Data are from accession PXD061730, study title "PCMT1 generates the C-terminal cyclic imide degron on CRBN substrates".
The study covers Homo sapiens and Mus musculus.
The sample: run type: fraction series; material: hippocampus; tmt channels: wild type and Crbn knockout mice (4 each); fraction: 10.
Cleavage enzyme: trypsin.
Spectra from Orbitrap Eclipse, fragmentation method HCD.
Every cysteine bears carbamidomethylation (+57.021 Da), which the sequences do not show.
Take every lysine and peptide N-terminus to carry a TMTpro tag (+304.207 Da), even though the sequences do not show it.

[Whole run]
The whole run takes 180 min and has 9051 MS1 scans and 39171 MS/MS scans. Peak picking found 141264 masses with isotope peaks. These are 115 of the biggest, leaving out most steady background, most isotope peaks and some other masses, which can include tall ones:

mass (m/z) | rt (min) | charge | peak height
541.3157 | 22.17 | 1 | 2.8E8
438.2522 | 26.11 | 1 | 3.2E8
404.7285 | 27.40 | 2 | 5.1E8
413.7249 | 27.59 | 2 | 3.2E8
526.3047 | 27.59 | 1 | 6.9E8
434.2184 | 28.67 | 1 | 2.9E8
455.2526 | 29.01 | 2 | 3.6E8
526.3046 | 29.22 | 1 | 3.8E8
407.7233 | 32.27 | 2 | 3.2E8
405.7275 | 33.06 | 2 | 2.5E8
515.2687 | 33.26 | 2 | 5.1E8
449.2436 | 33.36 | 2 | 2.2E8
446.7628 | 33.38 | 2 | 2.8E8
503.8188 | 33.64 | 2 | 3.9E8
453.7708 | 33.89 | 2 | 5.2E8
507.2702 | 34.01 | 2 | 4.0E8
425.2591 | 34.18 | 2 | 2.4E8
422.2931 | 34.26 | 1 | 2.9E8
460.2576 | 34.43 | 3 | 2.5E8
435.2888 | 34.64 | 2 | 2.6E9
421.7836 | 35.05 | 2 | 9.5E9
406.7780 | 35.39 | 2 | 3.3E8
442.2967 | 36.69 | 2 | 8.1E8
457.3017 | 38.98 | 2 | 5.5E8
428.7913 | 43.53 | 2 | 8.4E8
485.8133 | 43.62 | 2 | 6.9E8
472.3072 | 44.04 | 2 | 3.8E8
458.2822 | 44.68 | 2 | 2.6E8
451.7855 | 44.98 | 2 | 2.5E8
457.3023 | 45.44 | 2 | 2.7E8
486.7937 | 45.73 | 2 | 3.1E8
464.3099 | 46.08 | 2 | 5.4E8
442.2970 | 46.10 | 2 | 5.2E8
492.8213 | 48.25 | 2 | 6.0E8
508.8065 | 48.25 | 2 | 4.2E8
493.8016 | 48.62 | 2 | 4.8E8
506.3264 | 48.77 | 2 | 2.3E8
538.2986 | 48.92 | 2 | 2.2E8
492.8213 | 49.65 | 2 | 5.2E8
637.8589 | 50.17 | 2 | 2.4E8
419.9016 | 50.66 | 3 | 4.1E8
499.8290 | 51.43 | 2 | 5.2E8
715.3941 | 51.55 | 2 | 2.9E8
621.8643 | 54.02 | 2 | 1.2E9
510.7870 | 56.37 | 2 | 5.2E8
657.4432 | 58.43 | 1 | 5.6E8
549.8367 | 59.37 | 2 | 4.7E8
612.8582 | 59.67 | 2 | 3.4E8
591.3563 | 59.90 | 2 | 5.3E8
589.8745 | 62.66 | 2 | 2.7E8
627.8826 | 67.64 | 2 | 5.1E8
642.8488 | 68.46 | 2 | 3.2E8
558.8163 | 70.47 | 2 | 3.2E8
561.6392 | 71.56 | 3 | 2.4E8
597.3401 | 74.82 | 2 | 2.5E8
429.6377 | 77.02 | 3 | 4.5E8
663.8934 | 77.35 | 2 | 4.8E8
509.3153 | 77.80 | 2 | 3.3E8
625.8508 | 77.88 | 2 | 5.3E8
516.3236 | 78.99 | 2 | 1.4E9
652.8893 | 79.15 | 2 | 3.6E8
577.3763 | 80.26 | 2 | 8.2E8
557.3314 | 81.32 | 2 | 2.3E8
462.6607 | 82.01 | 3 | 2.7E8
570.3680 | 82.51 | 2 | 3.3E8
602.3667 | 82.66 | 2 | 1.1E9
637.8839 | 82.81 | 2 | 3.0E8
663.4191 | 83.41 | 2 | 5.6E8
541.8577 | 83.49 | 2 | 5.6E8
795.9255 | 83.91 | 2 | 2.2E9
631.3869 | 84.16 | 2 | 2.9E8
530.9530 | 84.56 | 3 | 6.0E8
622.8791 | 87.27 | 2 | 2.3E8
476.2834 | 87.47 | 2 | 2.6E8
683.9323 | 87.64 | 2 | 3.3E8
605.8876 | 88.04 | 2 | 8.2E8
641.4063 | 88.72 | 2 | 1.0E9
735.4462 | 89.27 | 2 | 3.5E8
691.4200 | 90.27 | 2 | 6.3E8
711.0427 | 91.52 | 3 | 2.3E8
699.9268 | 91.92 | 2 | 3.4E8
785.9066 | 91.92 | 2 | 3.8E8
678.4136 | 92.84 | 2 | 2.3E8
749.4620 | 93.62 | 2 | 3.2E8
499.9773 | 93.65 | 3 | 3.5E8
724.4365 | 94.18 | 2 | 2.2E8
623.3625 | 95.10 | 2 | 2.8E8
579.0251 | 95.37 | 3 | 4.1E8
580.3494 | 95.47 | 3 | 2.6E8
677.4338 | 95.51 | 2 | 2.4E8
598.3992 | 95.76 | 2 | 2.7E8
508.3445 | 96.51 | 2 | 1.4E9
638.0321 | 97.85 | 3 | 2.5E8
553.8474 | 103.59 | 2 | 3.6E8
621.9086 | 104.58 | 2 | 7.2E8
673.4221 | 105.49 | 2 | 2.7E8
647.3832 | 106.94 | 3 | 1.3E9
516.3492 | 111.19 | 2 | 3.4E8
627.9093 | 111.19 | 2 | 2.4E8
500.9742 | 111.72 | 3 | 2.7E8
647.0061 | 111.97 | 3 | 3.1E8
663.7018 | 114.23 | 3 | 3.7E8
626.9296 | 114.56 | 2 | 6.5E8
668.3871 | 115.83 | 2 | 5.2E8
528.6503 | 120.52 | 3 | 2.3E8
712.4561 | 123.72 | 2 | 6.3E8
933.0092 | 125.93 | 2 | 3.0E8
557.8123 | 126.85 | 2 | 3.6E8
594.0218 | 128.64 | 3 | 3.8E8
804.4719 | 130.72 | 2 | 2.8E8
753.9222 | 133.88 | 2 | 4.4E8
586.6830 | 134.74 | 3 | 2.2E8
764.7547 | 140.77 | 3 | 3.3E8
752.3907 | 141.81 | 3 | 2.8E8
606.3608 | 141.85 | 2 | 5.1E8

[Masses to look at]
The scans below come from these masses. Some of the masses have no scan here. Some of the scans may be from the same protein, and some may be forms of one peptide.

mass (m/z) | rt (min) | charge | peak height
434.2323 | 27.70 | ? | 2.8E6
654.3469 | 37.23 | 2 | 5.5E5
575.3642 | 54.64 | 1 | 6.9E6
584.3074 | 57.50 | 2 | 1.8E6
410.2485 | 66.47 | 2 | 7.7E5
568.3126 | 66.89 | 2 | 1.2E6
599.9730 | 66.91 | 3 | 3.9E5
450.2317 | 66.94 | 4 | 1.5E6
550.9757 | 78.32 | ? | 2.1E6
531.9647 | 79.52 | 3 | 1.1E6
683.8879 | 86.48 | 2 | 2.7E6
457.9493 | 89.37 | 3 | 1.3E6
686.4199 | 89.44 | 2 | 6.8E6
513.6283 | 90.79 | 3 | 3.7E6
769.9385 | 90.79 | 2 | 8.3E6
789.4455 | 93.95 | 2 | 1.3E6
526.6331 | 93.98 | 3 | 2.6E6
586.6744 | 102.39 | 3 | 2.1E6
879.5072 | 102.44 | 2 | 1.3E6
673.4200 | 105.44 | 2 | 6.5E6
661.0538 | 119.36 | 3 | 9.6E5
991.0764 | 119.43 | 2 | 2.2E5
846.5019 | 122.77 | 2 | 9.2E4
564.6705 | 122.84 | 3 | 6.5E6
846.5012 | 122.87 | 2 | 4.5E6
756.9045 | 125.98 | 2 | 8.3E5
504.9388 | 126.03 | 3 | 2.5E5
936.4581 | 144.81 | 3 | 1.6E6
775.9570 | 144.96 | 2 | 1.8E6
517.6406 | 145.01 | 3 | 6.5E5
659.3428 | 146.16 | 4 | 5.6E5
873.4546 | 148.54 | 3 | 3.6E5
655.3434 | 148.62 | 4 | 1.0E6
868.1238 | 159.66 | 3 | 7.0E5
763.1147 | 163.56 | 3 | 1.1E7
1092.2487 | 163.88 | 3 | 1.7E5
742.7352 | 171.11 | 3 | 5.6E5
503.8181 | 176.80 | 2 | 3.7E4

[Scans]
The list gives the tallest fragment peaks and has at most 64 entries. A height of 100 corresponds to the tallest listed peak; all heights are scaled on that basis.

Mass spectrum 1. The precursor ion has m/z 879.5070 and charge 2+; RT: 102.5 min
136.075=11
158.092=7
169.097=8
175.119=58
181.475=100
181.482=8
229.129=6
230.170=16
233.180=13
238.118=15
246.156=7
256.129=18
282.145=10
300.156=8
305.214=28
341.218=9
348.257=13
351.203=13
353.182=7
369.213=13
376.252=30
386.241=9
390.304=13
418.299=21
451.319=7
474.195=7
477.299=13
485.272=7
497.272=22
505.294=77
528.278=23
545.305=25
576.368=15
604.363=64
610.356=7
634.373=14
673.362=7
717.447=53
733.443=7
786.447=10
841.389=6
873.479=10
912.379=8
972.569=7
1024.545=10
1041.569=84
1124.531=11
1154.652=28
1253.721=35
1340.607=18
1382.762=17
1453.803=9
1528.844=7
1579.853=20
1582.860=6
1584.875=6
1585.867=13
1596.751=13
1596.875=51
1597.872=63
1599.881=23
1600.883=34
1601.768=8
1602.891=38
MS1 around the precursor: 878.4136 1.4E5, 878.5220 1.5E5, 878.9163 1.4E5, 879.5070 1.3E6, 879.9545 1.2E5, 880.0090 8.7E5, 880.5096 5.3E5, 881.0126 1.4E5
Assignments:
- y(1), 175.119
- y(2), 246.156
- y(5), 545.305
- y(6), 673.362
- y(7), 786.447
- y(8), 873.479
- y(10), 1041.569
- y(11), 1154.652
- y(12), 1253.721
- y(13), 1382.762
- b(1), 376.252
- b(2), 505.294
- b(3), 604.363
- b(4), 717.447
- b(7), 972.569
- y(1)-NH3, 158.092
- y(2)-NH3, 229.129
- y(5)-NH3, 528.278
- y(10)-NH3, 1024.545
- a(1), 348.257
- a(2), 477.299
- a(3), 576.368
- int(PA), 169.097
- int(PAS-H2O), 238.118
- int(PAS), 256.129
- int(PTT-H2O), 282.145
- int(PTT), 300.156
- int(LPAS), 369.213
- int(PASLQ), 497.272
- cleaved tag, 305.214
Assignment: AEVLPASLQPTTAR (confidence 99%)
Source protein: Nuclear receptor coactivator 1 (Ncoa1, P70365)

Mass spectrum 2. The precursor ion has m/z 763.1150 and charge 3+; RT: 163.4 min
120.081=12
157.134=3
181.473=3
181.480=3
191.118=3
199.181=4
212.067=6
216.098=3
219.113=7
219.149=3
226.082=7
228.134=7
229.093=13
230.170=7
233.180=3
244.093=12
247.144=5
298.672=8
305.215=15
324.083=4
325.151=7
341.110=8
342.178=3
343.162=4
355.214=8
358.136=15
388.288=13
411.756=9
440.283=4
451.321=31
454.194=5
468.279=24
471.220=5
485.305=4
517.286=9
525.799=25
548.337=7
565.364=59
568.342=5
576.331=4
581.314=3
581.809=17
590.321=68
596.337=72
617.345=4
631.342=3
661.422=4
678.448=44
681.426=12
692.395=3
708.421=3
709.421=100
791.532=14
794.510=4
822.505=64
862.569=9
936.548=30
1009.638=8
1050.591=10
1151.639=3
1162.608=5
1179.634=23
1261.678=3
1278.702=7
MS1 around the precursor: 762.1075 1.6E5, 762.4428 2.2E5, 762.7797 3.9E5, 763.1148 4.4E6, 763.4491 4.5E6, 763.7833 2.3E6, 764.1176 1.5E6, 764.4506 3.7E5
Assignments:
- y(1), 451.321
- y(2), 565.364
- y(3), 678.448
- y(4), 791.532
- y(5), 862.569
- y(6), 1009.638
- b(1), 468.279
- b(2), 596.337
- b(3), 709.421
- b(4), 822.505
- b(5), 936.548
- b(6), 1050.591
- b(7), 1179.634
- b(8), 1278.702
- y(2)-NH3, 548.337
- y(3)-NH3, 661.422
- b(3)-NH3, 692.395
- b(7)-NH3, 1162.608
- b(8)-NH3, 1261.678
- a(1), 440.283
- a(2), 568.342
- a(3), 681.426
- a(4), 794.510
- a(7), 1151.639
- int(FA-CO), 191.118
- int(NE-CO), 216.098
- int(FA), 219.113
- int(VF-CO), 219.149
- int(NE-H2O), 226.082
- int(LN), 228.134
- int(NN), 229.093
- int(NE), 244.093
- int(VF), 247.144
- int(NEV-H2O), 325.151
- int(LNN), 342.178
- int(NEV), 343.162
- int(NNE), 358.136
- int(LNNE), 471.220
- imm F, 120.081
- cleaved tag, 305.215
Assignment: YQILNNEVFAILNK (confidence 99%)
Source protein: Cytoplasmic FMR1-interacting protein 2 (Cyfip2, Q5SQX6)

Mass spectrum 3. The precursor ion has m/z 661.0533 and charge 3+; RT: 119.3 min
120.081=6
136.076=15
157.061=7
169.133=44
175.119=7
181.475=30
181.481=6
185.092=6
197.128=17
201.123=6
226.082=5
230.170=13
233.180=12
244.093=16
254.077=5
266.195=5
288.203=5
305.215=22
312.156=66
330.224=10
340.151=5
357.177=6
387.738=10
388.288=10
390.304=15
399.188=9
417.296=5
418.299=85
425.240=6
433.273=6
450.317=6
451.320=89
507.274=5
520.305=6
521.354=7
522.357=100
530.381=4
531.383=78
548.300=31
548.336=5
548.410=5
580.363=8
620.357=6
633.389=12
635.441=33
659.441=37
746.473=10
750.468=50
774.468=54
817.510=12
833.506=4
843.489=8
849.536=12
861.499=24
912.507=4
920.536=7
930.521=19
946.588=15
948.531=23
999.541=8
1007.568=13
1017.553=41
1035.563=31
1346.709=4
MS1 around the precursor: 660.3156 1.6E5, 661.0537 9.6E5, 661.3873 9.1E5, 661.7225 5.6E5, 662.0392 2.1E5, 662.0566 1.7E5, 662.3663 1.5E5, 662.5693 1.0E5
Assignments:
- y(1), 451.320
- y(2), 522.357
- y(3), 635.441
- y(4), 750.468
- y(5), 849.536
- y(6), 946.588
- b(1), 418.299
- b(2), 531.383
- b(3), 659.441
- b(4), 774.468
- b(5), 861.499
- b(6), 948.531
- b(7), 1035.563
- b(10), 1346.709
- b(5)-H2O, 843.489
- b(6)-H2O, 930.521
- b(7)-H2O, 1017.553
- a(1), 390.304
- a(4), 746.473
- a(5), 833.506
- a(6), 920.536
- a(7), 1007.568
- int(PV-CO), 169.133
- int(SP), 185.092
- int(PV), 197.128
- int(QD), 244.093
- int(PVD), 312.156
- int(LQD), 357.177
- int(SPVD), 399.188
- int(PVDL), 425.240
- cleaved tag, 305.215
Assignment: LLQDSSSPVDLAK (confidence 99%)
Source protein: Nuclear receptor coactivator 2 (Ncoa2, Q61026)

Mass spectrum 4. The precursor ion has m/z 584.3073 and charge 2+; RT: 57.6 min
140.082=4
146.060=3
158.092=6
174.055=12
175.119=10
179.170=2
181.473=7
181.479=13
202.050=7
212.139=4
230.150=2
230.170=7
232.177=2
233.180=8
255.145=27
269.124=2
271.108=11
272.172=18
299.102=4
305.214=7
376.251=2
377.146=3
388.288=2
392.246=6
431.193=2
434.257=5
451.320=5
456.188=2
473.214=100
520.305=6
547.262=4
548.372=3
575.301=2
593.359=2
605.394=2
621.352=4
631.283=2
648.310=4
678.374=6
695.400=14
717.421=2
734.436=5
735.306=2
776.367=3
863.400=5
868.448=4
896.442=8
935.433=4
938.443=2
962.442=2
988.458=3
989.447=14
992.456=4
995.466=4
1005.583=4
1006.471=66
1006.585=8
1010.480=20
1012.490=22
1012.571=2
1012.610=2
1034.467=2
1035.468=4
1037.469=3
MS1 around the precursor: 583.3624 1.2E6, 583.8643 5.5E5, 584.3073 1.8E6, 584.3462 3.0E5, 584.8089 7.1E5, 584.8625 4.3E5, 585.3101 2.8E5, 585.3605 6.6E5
Assignments:
- y(1), 175.119
- y(2), 272.172
- y(4), 547.262
- y(5), 648.310
- y(6), 776.367
- b(1), 392.246
- b(2), 520.305
- b(3), 621.352
- b(4), 678.374
- b(5), 896.442
- y(1)-NH3, 158.092
- y(2)-NH3, 255.145
- y(3)-NH3, 473.214
- y(5)-NH3, 631.283
- a(3), 593.359
- a(5), 868.448
- parent-H2O++, 575.301
- int(TGW(diox)), 377.146
- cleaved tag, 305.214
Assignment: SQTGW(diox)PR (confidence 90%)
Source protein: Cleavage and polyadenylation specificity factor subunit 5 (Nudt21, Q9CQF3)

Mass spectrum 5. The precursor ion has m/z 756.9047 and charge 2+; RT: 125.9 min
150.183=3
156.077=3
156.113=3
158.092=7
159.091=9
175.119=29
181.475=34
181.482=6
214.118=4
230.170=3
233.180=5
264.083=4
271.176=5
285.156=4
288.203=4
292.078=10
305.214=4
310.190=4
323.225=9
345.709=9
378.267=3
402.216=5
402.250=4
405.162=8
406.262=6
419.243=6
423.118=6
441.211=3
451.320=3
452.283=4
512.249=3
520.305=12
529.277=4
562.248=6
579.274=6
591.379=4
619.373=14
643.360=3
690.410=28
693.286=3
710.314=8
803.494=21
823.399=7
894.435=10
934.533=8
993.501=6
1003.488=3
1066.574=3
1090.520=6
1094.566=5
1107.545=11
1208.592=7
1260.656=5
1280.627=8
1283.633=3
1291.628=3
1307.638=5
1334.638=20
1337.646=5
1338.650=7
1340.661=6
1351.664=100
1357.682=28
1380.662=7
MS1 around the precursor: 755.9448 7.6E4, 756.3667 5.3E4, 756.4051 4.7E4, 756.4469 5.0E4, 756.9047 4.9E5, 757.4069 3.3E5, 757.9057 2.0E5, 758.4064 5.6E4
Assignments:
- y(1), 175.119
- y(2), 288.203
- y(3), 419.243
- y(4), 579.274
- y(5), 710.314
- y(6), 823.399
- y(7), 894.435
- y(8), 993.501
- y(9), 1107.545
- b(1), 406.262
- b(2), 520.305
- b(3), 619.373
- b(4), 690.410
- b(5), 803.494
- b(6), 934.533
- b(7), 1094.566
- y(1)-NH3, 158.092
- y(2)-NH3, 271.176
- y(3)-NH3, 402.216
- y(4)-NH3, 562.248
- y(5)-NH3, 693.286
- y(9)-NH3, 1090.520
- a(1), 378.267
- a(3), 591.379
- a(7), 1066.574
- int(NVA), 285.156
- int(LMC), 405.162
- int(MCM), 423.118
- cleaved tag, 305.214
Assignment: TNVALMCMLR (confidence 99%)
Source protein: U5 small nuclear ribonucleoprotein 200 kDa helicase (Snrnp200, Q6P4T2)

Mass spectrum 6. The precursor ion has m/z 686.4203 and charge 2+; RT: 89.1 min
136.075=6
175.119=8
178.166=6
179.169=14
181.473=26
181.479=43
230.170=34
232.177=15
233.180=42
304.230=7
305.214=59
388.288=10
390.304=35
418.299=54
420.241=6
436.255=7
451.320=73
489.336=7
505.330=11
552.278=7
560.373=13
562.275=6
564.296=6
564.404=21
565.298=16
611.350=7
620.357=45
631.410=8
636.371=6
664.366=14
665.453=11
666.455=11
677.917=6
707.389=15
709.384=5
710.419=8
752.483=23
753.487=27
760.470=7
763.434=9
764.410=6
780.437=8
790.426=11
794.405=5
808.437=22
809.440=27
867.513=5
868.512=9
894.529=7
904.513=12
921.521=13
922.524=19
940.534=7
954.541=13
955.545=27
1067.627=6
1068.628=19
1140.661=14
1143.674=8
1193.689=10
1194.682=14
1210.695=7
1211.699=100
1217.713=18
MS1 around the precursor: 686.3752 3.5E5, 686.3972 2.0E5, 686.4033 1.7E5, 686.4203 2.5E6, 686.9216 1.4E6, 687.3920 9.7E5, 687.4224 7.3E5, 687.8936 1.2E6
Assignments:
- y(1), 451.320
- y(2), 564.404
- y(3), 665.453
- y(4), 752.483
- y(5), 867.513
- y(6), 954.541
- b(1), 418.299
- b(2), 505.330
- b(3), 620.357
- b(4), 707.389
- b(5), 808.437
- b(6), 921.521
- b(5)-H2O, 790.426
- a(1), 390.304
- a(5), 780.437
- cleaved tag, 305.214
Assignment: LSDSTLK (confidence 95%)
Source protein: U5 small nuclear ribonucleoprotein 200 kDa helicase (Snrnp200, Q6P4T2) (or a close relative)

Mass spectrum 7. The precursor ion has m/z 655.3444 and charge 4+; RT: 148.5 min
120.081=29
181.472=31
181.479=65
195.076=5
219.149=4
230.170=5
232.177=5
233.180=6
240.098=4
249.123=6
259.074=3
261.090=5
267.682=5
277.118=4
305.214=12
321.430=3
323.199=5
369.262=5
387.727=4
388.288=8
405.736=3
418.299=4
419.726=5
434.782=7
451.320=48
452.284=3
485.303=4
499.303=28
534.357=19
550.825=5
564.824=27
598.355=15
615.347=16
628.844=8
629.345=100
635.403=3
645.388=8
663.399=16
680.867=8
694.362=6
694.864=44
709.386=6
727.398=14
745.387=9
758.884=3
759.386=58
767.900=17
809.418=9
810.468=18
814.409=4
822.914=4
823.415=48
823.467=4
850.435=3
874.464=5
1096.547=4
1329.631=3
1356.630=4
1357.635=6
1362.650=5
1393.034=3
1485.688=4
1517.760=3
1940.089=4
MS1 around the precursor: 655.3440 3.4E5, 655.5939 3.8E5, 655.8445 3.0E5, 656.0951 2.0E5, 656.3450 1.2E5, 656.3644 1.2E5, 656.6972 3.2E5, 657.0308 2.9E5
Assignments:
- y(1), 451.320
- y(2), 598.355
- y(3), 727.398
- y(4), 874.464
- b(1)++, 369.262
- b(2)++, 434.782
- b(3)++, 499.303
- b(4)++, 564.824
- b(5)++, 629.345
- b(6)++, 694.864
- b(7), 1517.760
- b(7)++, 759.386
- b(8)++, 823.415
- y(2)-CH4SO, 534.357
- y(3)-CH4SO, 663.399
- y(3)-H2O, 709.386
- y(4)-CH4SO, 810.468
- b(8)-H2O++, 814.409
- int(FE-CO), 249.123
- int(ME), 261.090
- int(FE), 277.118
- imm F, 120.081
- cleaved tag, 305.214
Assignment: KMEMEMEQVFEM(ox)K (confidence 99%)
Source protein: Septin-7 (Septin7, O55131)

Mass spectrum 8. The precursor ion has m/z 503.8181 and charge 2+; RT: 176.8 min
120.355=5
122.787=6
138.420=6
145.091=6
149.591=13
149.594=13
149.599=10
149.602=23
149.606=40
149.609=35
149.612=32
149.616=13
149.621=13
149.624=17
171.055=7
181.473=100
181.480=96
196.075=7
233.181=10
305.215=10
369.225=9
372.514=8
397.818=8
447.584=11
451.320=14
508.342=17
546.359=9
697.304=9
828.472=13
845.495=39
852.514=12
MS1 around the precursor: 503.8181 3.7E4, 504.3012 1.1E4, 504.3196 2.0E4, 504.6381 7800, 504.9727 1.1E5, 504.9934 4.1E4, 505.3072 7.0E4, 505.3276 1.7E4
Assignments: -
Assignment: unassigned

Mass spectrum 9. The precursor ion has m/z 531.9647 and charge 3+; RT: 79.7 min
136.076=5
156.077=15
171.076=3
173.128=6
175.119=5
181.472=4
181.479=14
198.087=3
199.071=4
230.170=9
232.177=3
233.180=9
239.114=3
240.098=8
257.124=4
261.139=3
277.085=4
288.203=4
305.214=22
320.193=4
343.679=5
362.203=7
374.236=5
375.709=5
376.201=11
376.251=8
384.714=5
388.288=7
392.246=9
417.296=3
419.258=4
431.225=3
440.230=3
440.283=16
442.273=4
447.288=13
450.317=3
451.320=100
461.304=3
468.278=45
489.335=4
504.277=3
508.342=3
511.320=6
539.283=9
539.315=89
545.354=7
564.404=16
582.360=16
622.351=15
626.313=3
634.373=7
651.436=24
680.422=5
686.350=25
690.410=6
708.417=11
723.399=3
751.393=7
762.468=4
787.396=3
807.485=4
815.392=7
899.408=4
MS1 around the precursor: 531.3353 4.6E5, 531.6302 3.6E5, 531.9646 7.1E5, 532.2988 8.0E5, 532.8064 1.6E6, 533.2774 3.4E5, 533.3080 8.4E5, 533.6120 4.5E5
Assignments:
- y(1), 451.320
- y(2), 564.404
- y(3), 651.436
- b(1), 468.278
- b(2), 539.315
- b(3), 686.350
- b(4), 815.392
- y(4)-NH3, 762.468
- b(3)-CH4SO, 622.351
- b(4)-CH4SO, 751.393
- a(1), 440.283
- a(2), 511.320
- a(4), 787.396
- int(M(ox)E), 277.085
- imm Y, 136.076
- cleaved tag, 305.214
Assignment: YAM(ox)EQSIK (confidence 99%)
Source protein: Poly(U)-binding-splicing factor PUF60 (Puf60, Q3UEB3)

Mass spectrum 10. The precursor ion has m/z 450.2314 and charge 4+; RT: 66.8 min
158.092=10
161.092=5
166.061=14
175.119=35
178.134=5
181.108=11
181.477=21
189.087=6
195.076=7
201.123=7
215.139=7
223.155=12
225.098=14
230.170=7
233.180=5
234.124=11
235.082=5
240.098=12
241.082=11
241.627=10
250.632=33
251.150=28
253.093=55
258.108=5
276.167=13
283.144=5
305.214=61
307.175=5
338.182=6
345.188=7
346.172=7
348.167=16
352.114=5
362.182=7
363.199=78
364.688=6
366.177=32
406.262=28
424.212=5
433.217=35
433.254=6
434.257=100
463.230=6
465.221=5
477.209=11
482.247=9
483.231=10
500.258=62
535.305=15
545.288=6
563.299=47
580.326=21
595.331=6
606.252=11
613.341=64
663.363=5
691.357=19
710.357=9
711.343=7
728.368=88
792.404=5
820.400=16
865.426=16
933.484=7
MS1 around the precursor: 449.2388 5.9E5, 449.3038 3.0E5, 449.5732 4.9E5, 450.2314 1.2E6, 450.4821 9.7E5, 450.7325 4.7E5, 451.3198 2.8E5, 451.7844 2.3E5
Assignments:
- y(1), 175.119
- y(2), 276.167
- y(3), 363.199
- y(4), 500.258
- y(4)++, 250.632
- y(5), 613.341
- y(5)++, 307.175
- y(6), 728.368
- y(6)++, 364.688
- y(7), 865.426
- y(7)++, 433.217
- b(1), 434.257
- b(2), 563.299
- b(3), 691.357
- b(4), 820.400
- b(5), 933.484
- y(1)-NH3, 158.092
- y(3)-H2O, 345.188
- y(3)-NH3, 346.172
- y(4)-H2O, 482.247
- y(4)-NH3, 483.231
- y(4)-H2O++, 241.627
- y(5)-H2O, 595.331
- y(6)-H2O, 710.357
- y(6)-NH3, 711.343
- y(7)-H2O++, 424.212
- b(2)-H2O, 545.288
- a(1), 406.262
- a(2), 535.305
- a(3), 663.363
- a(4), 792.404
- int(ST-CO), 161.092
- int(ST), 189.087
- int(LH-CO), 223.155
- int(HS), 225.098
- int(EQ-H2O), 240.098
- int(LH), 251.150
- int(HD), 253.093
- int(EQ), 258.108
- int(IHS), 338.182
- int(LHD), 366.177
- cleaved tag, 305.214
Assignment: EEQELHDIHSTR (confidence 99%)
Source protein: Neuronal membrane glycoprotein M6-a (Gpm6a, P35802)

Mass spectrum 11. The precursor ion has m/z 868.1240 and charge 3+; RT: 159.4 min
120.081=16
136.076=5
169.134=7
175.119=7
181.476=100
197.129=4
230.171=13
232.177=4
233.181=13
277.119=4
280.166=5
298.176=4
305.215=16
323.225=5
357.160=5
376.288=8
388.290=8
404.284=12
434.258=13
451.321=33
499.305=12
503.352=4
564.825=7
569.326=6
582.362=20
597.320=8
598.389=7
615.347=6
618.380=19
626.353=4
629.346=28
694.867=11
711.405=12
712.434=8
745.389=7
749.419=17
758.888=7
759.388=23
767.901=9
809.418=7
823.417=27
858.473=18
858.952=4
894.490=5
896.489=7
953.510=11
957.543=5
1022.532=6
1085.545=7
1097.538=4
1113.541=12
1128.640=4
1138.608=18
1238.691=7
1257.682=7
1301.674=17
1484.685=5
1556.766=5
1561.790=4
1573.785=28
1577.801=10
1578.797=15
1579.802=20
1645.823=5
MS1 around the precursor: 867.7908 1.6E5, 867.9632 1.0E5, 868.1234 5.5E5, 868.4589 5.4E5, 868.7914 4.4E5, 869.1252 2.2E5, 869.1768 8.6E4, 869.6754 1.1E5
Relative to scan 7, the neutral mass is about 16.00 Da lighter. Recurring here: scan 7's b(3)++, b(4)++, b(5)++, b(6)++, b(7)++, b(8)++ and y(1). Shifted by that mass: that scan's y(2) to 582.362, y(3) to 711.405, y(4) to 858.473.
Assignments:
- y(1), 451.321
- y(2), 582.362
- y(3), 711.405
- y(4), 858.473
- y(5), 957.543
- b(3)++, 499.305
- b(4), 1128.640
- b(4)++, 564.825
- b(5), 1257.682
- b(5)++, 629.346
- b(6)++, 694.867
- b(7)++, 759.388
- b(8), 1645.823
- b(8)++, 823.417
- imm F, 120.081
- cleaved tag, 305.215
Assignment: KMEMEMEQVFEMK (confidence 99%)
Source protein: Septin-7 (Septin7, O55131)

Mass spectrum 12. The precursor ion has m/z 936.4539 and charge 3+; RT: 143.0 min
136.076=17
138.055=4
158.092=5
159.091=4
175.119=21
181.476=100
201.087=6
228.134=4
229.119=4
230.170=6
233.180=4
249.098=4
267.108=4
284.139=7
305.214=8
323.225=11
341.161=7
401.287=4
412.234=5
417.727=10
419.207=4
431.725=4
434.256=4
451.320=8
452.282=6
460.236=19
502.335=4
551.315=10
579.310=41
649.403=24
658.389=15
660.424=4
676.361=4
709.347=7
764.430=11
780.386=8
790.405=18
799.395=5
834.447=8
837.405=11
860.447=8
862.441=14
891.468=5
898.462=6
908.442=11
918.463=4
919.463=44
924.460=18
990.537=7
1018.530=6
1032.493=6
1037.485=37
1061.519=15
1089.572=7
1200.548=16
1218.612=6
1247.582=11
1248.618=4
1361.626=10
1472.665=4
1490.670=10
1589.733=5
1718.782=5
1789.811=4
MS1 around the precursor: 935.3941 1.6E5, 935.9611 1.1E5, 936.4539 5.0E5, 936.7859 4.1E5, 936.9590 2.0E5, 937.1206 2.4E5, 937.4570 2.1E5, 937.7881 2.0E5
Assignments:
- y(1), 175.119
- y(3), 401.287
- y(4), 502.335
- y(5), 649.403
- y(6), 764.430
- y(7), 924.460
- y(8), 1061.519
- y(10), 1247.582
- y(11), 1361.626
- y(12), 1490.670
- y(13), 1589.733
- y(14), 1718.782
- y(15), 1789.811
- b(2), 579.310
- b(3), 676.361
- b(4), 862.441
- b(5), 919.463
- b(6), 1018.530
- b(7), 1089.572
- b(8), 1218.612
- y(1)-NH3, 158.092
- y(12)-H2O, 1472.665
- a(2), 551.315
- a(4), 834.447
- a(5), 891.468
- a(6), 990.537
- int(AE), 201.087
- int(GVA), 228.134
- int(EV), 229.119
- int(EH-H2O), 249.098
- int(EH), 267.108
- int(PW), 284.139
- int(PWG), 341.161
- imm Y, 136.076
- imm W, 159.091
- cleaved tag, 305.214
Assignment: Q(-nh3)YPWGVAEVENGEHCDFTILR (confidence 75%)
Source protein: Septin-7 (Septin7, O55131), if the peptide is right

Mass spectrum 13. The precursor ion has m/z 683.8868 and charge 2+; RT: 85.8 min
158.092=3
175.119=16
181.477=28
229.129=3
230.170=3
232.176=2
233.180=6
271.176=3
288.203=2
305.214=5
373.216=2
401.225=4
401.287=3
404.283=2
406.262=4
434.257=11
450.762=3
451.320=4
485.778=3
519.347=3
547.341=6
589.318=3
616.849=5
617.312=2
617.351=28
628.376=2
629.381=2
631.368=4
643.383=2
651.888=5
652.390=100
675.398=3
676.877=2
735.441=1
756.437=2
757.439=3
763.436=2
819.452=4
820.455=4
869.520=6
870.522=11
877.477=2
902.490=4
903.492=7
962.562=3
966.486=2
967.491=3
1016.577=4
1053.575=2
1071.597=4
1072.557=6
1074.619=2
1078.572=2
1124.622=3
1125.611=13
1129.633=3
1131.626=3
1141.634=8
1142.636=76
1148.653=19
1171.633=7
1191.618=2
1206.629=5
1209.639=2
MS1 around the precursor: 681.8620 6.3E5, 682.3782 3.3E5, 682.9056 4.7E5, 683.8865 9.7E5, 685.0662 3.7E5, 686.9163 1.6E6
Assignments:
- y(1), 175.119
- y(2), 288.203
- y(3), 401.287
- b(1), 434.257
- b(2), 547.341
- b(3), 675.398
- b(5), 819.452
- b(6), 966.486
- y(1)-NH3, 158.092
- y(2)-NH3, 271.176
- y(6)-CH4SO, 628.376
- y(7)-CH4SO, 756.437
- y(8)-CH4SO, 869.520
- b(6)-CH4SO, 902.490
- a(1), 406.262
- a(2), 519.347
- parent-CH4SO++, 651.888
- cleaved tag, 305.214
- b(5) isotope, 820.455
Assignment: EIQSGM(ox)LLR (confidence 90%)
Source protein: Inositol polyphosphate-4-phosphatase type I A (Inpp4a, Q9EPW0)

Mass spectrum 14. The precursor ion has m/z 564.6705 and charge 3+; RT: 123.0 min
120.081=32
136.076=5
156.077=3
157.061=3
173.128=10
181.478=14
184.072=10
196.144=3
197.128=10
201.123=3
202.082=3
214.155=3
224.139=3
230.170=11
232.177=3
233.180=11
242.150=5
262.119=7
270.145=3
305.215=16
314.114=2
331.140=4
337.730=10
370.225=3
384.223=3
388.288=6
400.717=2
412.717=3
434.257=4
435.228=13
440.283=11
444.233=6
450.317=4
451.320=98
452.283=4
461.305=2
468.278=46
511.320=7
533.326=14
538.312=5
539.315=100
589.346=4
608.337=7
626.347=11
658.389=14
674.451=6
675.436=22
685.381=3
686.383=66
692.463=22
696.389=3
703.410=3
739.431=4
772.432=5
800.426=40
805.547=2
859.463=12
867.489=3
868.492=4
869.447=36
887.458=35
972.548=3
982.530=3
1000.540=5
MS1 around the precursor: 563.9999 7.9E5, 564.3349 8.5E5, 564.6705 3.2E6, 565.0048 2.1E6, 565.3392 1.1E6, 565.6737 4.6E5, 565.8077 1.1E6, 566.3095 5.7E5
Assignments:
- y(1), 451.320
- y(3), 692.463
- y(4), 805.547
- b(1), 468.278
- b(2), 539.315
- b(3), 686.383
- b(4), 800.426
- b(5), 887.458
- b(6), 1000.540
- y(3)-H2O, 674.451
- y(3)-NH3, 675.436
- b(5)-H2O, 869.447
- b(6)-H2O, 982.530
- a(1), 440.283
- a(2), 511.320
- a(3), 658.389
- a(4), 772.432
- a(5), 859.463
- a(6), 972.548
- int(SL-CO), 173.128
- int(NS-H2O), 184.072
- int(SL), 201.123
- int(NS), 202.082
- int(LQ-CO), 214.155
- int(LQ), 242.150
- int(FN), 262.119
- imm F, 120.081
- imm Y, 136.076
- cleaved tag, 305.215
Assignment: YAFNSLQLK (confidence 99%)
Source protein: Inositol polyphosphate-4-phosphatase type I A (Inpp4a, Q9EPW0)

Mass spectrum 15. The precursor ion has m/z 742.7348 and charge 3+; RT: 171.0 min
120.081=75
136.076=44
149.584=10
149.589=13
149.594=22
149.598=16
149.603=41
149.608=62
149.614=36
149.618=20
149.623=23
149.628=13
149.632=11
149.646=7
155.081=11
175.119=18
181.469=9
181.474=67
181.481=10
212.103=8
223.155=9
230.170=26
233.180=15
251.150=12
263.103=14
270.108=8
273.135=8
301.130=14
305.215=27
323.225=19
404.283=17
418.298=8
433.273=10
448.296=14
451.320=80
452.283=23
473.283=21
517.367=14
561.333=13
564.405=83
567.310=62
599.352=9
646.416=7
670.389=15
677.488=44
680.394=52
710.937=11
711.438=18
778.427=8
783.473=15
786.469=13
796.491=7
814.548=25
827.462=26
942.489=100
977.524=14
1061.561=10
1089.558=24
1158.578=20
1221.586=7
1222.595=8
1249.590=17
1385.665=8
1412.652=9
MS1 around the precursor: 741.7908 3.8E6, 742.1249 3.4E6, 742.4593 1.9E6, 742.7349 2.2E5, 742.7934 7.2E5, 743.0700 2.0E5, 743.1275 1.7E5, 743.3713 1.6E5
Assignments:
- y(1), 451.320
- y(2), 564.405
- y(3), 677.488
- y(4), 814.548
- b(1), 452.283
- b(2), 567.310
- b(3), 680.394
- b(4), 827.462
- b(5), 942.489
- b(6), 1089.558
- b(7), 1249.590
- b(8), 1412.652
- a(6), 1061.561
- int(HL-CO), 223.155
- int(HL), 251.150
- int(FD), 263.103
- int(YH-CO), 273.135
- int(YH), 301.130
- imm F, 120.081
- imm Y, 136.076
- cleaved tag, 305.215
Assignment: FDLFDFCYHLLK (confidence 99%)
Source protein: Cytoplasmic FMR1-interacting protein 2 (Cyfip2, Q5SQX6)

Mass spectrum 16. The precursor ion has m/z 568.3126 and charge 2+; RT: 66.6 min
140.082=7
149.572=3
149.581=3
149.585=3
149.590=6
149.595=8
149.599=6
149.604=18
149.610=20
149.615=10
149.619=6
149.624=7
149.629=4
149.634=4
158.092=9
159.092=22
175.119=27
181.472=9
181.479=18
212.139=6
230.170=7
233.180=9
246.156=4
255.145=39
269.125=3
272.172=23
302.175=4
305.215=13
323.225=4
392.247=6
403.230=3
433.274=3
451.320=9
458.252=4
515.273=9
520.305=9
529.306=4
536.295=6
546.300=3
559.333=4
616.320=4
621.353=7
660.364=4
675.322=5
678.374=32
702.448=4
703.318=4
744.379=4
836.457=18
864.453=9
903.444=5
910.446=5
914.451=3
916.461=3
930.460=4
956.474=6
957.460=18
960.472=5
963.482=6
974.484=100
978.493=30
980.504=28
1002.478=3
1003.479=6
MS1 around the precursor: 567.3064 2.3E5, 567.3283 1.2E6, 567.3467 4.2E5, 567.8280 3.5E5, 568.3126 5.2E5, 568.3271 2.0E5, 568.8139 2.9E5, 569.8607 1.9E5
Compared with scan 4, this peptide measures about 31.99 Da lighter. Recurring here: scan 4's b(1), b(2), b(3), b(4), y(1) and y(2). Shifted by that mass: that scan's b(5) to 864.453, y(4) to 515.273, y(5) to 616.320, y(6) to 744.379.
Assignments:
- y(1), 175.119
- y(2), 272.172
- y(3), 458.252
- y(4), 515.273
- y(5), 616.320
- y(6), 744.379
- b(1), 392.247
- b(2), 520.305
- b(3), 621.353
- b(4), 678.374
- b(5), 864.453
- y(1)-NH3, 158.092
- y(2)-NH3, 255.145
- b(4)-H2O, 660.364
- a(5), 836.457
- imm W, 159.092
- cleaved tag, 305.215
Assignment: SQTGWPR (confidence 99%)
Source protein: Cleavage and polyadenylation specificity factor subunit 5 (Nudt21, Q9CQF3)

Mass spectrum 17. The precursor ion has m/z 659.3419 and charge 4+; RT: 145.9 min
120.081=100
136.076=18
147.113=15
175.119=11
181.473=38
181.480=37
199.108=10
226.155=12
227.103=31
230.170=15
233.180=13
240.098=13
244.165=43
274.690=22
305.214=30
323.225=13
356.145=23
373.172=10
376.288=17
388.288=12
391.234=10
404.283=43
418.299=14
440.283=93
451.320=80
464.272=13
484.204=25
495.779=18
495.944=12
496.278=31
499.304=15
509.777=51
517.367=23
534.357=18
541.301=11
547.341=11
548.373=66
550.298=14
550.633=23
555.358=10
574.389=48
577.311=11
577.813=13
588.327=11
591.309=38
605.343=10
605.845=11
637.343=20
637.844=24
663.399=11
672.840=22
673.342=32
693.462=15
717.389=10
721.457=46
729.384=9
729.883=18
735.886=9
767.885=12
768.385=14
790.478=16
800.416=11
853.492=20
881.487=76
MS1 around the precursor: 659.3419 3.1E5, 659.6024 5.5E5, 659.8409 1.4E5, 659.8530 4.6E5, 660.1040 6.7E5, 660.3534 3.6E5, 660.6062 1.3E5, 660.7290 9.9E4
Relative to scan 7, the neutral mass is about 15.99 Da heavier. Shared peaks include scan 7's b(3)++ and y(1). Moved by the same mass, divided by the ion's charge: that scan's b(5)++ to 637.343.
Assignments:
- y(1), 451.320
- b(3)++, 499.304
- b(5)++, 637.343
- y(2)-CH4SO, 534.357
- y(3)-CH4SO, 663.399
- y(8)-NH3++, 672.840
- imm F, 120.081
- cleaved tag, 305.214
- b(5)++ isotope, 637.844
- y(8)-NH3++ isotope, 673.342
Assignment: KMEM(ox)EMEQVFEM(ox)K (confidence 50%); alternatively KMEM(ox)EM(ox)EQVFEMK (confidence 30%)
Same sequence; the site is what is uncertain.
Source protein: Septin-7 (Septin7, O55131)

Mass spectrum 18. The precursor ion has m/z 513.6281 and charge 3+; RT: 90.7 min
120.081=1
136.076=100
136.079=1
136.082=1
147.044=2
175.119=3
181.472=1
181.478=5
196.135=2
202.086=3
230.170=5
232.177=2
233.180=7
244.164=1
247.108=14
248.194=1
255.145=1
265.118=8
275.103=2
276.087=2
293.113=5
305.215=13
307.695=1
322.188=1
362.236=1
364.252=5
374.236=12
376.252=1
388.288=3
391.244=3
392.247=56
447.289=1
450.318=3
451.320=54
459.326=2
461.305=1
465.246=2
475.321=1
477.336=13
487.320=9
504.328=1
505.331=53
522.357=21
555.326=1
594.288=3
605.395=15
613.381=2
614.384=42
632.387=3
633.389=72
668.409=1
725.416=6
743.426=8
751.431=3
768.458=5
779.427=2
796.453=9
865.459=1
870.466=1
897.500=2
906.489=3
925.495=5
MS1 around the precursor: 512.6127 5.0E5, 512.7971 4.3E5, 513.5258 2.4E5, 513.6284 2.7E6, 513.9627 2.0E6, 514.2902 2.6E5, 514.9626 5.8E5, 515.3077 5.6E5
Assignments:
- y(1), 451.320
- y(2), 614.384
- y(2)++, 307.695
- y(3), 743.426
- y(4), 906.489
- b(1), 392.247
- b(2), 505.331
- b(3), 633.389
- b(4), 796.453
- b(5), 925.495
- y(3)-H2O, 725.416
- b(2)-H2O, 487.320
- b(4)-NH3, 779.427
- a(1), 364.252
- a(2), 477.336
- a(3), 605.395
- a(4), 768.458
- a(5), 897.500
- int(YE-CO), 265.118
- int(YE-H2O), 275.103
- int(YE), 293.113
- imm Y, 136.076
- cleaved tag, 305.215
Assignment: SLQYEYK (confidence 99%)
Source protein: U5 small nuclear ribonucleoprotein 200 kDa helicase (Snrnp200, Q6P4T2)

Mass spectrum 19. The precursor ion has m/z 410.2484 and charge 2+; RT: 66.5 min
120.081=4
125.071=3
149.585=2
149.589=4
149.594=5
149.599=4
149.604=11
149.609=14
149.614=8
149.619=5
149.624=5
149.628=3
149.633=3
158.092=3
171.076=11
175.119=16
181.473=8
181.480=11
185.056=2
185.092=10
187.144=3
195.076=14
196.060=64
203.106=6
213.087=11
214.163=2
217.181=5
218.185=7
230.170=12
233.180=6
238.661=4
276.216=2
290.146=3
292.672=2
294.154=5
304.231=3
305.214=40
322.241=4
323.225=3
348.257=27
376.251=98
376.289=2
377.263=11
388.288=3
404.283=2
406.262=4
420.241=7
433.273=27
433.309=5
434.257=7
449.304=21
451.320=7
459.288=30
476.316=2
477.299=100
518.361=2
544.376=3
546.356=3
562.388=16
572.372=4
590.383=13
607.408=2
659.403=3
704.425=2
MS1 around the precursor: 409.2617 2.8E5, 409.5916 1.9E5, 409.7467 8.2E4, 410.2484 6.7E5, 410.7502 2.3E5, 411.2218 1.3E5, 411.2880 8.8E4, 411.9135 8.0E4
Assignments: -
Assignment: no reliable match

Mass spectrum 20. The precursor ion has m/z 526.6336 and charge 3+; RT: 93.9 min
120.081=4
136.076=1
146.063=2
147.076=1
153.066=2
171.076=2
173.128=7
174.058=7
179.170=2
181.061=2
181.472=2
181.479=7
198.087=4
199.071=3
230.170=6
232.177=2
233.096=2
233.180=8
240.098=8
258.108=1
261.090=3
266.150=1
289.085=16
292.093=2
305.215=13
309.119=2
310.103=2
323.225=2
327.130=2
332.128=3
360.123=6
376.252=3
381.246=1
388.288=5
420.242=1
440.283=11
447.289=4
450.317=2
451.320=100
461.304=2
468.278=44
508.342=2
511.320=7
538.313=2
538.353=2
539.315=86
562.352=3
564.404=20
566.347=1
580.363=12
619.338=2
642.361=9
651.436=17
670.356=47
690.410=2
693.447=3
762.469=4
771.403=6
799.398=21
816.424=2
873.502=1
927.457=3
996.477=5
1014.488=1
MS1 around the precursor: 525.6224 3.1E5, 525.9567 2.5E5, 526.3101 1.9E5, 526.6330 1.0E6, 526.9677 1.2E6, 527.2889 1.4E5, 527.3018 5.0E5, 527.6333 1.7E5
Against scan 9, this peptide measures about 15.99 Da lighter. The peaks in common include that scan's b(1), b(2), y(1), y(2) and y(3). Shifted by that mass: that scan's b(3) to 670.356, b(4) to 799.398.
Assignments:
- y(1), 451.320
- y(2), 564.404
- y(3), 651.436
- b(1), 468.278
- b(2), 539.315
- b(3), 670.356
- b(4), 799.398
- b(5), 927.457
- b(6), 1014.488
- y(4)-NH3, 762.469
- y(4)-H2O++, 381.246
- b(6)-H2O, 996.477
- a(1), 440.283
- a(2), 511.320
- a(3), 642.361
- a(4), 771.403
- int(ME-CO), 233.096
- int(EQ-H2O), 240.098
- int(EQ), 258.108
- int(ME), 261.090
- int(AME), 332.128
- imm Y, 136.076
- cleaved tag, 305.215
Assignment: YAMEQSIK (confidence 99%)
Source protein: Poly(U)-binding-splicing factor PUF60 (Puf60, Q3UEB3)

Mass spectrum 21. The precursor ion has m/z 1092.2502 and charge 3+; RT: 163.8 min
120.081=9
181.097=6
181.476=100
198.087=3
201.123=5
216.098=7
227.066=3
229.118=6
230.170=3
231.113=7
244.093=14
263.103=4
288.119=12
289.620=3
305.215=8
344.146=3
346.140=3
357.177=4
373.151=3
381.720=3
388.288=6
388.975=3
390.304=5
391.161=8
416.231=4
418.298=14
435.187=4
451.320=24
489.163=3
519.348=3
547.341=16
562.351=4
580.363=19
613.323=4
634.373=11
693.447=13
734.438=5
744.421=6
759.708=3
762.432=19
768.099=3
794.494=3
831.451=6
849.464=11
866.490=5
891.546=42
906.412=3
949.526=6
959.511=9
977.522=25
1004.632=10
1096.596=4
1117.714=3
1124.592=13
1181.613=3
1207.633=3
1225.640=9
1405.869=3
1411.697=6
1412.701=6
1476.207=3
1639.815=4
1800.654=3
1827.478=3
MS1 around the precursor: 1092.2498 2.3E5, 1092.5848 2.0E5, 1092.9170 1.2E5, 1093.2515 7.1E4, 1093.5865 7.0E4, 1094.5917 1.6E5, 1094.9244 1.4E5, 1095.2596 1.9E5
Assignments:
- y(1), 451.320
- y(2), 580.363
- y(3), 693.447
- y(4), 794.494
- y(5), 891.546
- y(6), 1004.632
- y(7), 1117.714
- b(1), 418.298
- b(2), 547.341
- b(3), 634.373
- b(4), 762.432
- b(5), 849.464
- b(6), 977.522
- b(7), 1124.592
- b(8), 1225.640
- b(10), 1411.697
- b(12), 1639.815
- y(2)-H2O, 562.351
- b(4)-H2O, 744.421
- b(5)-H2O, 831.451
- b(6)-H2O, 959.511
- b(8)-H2O, 1207.633
- a(1), 390.304
- a(2), 519.348
- a(4), 734.438
- a(6), 949.526
- a(7), 1096.596
- int(SQ-H2O), 198.087
- int(DL-CO), 201.123
- int(SQ), 216.098
- int(DL), 229.118
- int(DQ), 244.093
- int(FD), 263.103
- int(TAD), 288.119
- int(DLD), 344.146
- int(LDQ), 357.177
- int(DQF), 391.161
- int(FTAD), 435.187
- imm F, 120.081
- cleaved tag, 305.215
- b(10) isotope, 1412.701
Assignment: LESQSQFTADLDQFDQLLPTLEK (confidence 99%)
Source protein: Nuclear receptor coactivator 1 (Ncoa1, P70365)

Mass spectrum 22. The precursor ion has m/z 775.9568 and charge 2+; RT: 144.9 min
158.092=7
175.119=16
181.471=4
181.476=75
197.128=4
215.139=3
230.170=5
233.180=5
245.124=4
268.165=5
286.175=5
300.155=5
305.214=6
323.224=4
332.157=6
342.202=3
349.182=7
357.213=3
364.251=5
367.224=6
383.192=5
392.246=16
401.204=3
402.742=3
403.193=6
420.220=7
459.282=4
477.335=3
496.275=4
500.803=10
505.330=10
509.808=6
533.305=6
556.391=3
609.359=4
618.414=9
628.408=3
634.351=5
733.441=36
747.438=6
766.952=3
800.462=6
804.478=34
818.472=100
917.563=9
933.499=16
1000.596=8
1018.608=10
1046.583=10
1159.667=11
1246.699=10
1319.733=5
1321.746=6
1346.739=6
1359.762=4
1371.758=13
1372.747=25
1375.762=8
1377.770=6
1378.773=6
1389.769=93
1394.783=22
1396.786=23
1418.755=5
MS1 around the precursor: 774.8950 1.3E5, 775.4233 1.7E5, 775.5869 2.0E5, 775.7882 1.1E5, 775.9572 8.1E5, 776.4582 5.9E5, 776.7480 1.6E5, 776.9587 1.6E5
Assignments:
- y(1), 175.119
- y(3), 349.182
- y(4), 420.220
- y(5), 533.305
- y(6), 634.351
- y(7), 747.438
- y(8), 818.472
- y(9), 933.499
- y(10), 1046.583
- y(11), 1159.667
- b(1), 392.246
- b(2), 505.330
- b(3), 618.414
- b(4), 733.441
- b(5), 804.478
- b(6), 917.563
- b(7), 1018.608
- y(1)-NH3, 158.092
- y(2)-NH3, 245.124
- y(3)-NH3, 332.157
- y(4)-NH3, 403.193
- y(8)-H2O, 800.462
- b(7)-H2O, 1000.596
- a(1), 364.251
- a(2), 477.335
- parent-H2O++, 766.952
- int(LT-H2O), 197.128
- int(LT), 215.139
- int(ALT-H2O), 268.165
- int(ALT), 286.175
- int(LDA), 300.155
- int(LLD), 342.202
- int(DALT), 401.204
- cleaved tag, 305.214
Assignment: SLLDALTLASSR (confidence 99%)
Source protein: ATP-sensitive inward rectifier potassium channel 11 (Kcnj11, Q61743)

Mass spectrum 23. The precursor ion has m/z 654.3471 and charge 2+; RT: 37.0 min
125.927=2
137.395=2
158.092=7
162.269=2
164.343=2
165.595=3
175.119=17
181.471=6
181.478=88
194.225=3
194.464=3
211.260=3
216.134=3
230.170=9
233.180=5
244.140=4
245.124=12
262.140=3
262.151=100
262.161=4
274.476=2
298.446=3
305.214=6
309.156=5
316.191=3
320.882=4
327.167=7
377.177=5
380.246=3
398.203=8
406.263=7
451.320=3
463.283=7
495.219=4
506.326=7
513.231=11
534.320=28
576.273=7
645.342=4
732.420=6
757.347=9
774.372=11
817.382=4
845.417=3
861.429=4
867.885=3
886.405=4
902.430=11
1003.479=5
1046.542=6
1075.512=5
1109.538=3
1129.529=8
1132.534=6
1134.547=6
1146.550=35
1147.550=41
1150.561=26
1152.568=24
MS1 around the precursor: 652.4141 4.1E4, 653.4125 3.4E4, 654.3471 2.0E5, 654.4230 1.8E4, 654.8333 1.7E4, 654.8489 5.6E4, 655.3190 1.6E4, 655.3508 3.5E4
Assignments:
- y(1), 175.119
- y(2), 262.151
- y(3), 377.177
- y(5), 576.273
- y(7), 774.372
- y(8), 845.417
- y(9), 902.430
- b(1), 406.263
- b(2), 463.283
- b(3), 534.320
- b(5), 732.420
- b(8), 1046.542
- y(1)-NH3, 158.092
- y(2)-H2O, 244.140
- y(2)-NH3, 245.124
- y(7)-NH3, 757.347
- a(3), 506.326
- parent-H2O++, 645.342
- int(PTQ-H2O), 309.156
- int(PTQ), 327.167
- int(APTQ), 398.203
- int(PTQAD), 513.231
- cleaved tag, 305.214
Assignment: TGAPTQADSR (confidence 99%)
Source protein: Transcription factor BTF3 (Btf3, Q64152)

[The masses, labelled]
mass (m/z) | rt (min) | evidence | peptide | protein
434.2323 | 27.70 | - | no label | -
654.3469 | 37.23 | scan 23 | TGAPTQADSR | Btf3
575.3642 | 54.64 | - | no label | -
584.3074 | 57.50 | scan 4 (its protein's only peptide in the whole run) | SQTGW(diox)PR | Nudt21 (rests on one peptide)
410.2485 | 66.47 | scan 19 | no label | -
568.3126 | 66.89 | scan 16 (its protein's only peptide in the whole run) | SQTGWPR | Nudt21 (rests on one peptide)
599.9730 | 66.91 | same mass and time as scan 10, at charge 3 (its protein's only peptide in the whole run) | EEQELHDIHSTR | Gpm6a (rests on one peptide)
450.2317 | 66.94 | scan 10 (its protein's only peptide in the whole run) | EEQELHDIHSTR | Gpm6a (rests on one peptide)
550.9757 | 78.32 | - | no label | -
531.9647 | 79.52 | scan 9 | YAM(ox)EQSIK | Puf60
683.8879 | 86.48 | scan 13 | EIQSGM(ox)LLR | Inpp4a
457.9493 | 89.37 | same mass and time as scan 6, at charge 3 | LSDSTLK | Snrnp200 (or a close relative)
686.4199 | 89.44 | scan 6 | LSDSTLK | Snrnp200 (or a close relative)
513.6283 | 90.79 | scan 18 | SLQYEYK | Snrnp200
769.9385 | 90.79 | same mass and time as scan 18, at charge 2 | SLQYEYK | Snrnp200
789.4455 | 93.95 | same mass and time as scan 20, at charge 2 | YAMEQSIK | Puf60
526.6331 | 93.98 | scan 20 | YAMEQSIK | Puf60
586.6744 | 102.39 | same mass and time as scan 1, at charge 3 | AEVLPASLQPTTAR | Ncoa1
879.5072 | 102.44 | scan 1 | AEVLPASLQPTTAR | Ncoa1
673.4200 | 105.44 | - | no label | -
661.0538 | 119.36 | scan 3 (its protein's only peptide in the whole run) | LLQDSSSPVDLAK | Ncoa2 (rests on one peptide)
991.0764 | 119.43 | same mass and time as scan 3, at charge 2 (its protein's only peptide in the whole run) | LLQDSSSPVDLAK | Ncoa2 (rests on one peptide)
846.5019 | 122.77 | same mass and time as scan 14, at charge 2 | YAFNSLQLK | Inpp4a
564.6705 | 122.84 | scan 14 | YAFNSLQLK | Inpp4a
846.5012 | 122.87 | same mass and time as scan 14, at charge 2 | YAFNSLQLK | Inpp4a
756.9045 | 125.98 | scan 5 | TNVALMCMLR | Snrnp200
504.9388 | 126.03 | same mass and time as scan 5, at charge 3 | TNVALMCMLR | Snrnp200
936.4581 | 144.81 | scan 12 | Q(-nh3)YPWGVAEVENGEHCDFTILR (uncertain) | Septin7, if the peptide is right
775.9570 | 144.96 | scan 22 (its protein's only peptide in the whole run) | SLLDALTLASSR | Kcnj11 (rests on one peptide)
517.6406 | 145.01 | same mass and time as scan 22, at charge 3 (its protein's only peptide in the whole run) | SLLDALTLASSR | Kcnj11 (rests on one peptide)
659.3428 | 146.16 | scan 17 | KMEM(ox)EMEQVFEM(ox)K (site uncertain) | Septin7
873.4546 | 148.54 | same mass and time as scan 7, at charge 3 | KMEMEMEQVFEM(ox)K | Septin7
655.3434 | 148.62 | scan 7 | KMEMEMEQVFEM(ox)K | Septin7
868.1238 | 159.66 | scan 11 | KMEMEMEQVFEMK | Septin7
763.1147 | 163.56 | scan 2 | YQILNNEVFAILNK | Cyfip2
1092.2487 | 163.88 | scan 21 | LESQSQFTADLDQFDQLLPTLEK | Ncoa1
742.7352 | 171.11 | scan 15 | FDLFDFCYHLLK | Cyfip2
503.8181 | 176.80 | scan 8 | no label | -

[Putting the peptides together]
- Scans 1 and 21: 2 peptides of Nuclear receptor coactivator 1 (Ncoa1, P70365). These scans cover residues 807-829 and 853-866 of its 1447 residues.
- Scans 2 and 15: 2 peptides of Cytoplasmic FMR1-interacting protein 2 (Cyfip2, Q5SQX6). These scans cover residues 1173-1184 and 1210-1223 of its 1253 residues.
- Scans 5, 6 and 18: 3 peptides of U5 small nuclear ribonucleoprotein 200 kDa helicase (Snrnp200, Q6P4T2). These scans cover residues 8-14, 510-519 and 1604-1610 of its 2136 residues. 1 of the peptides could also come from a close relative.
- Scans 13 and 14: 2 peptides of Inositol polyphosphate-4-phosphatase type I A (Inpp4a, Q9EPW0). These scans cover residues 747-755 and 913-921 of its 939 residues.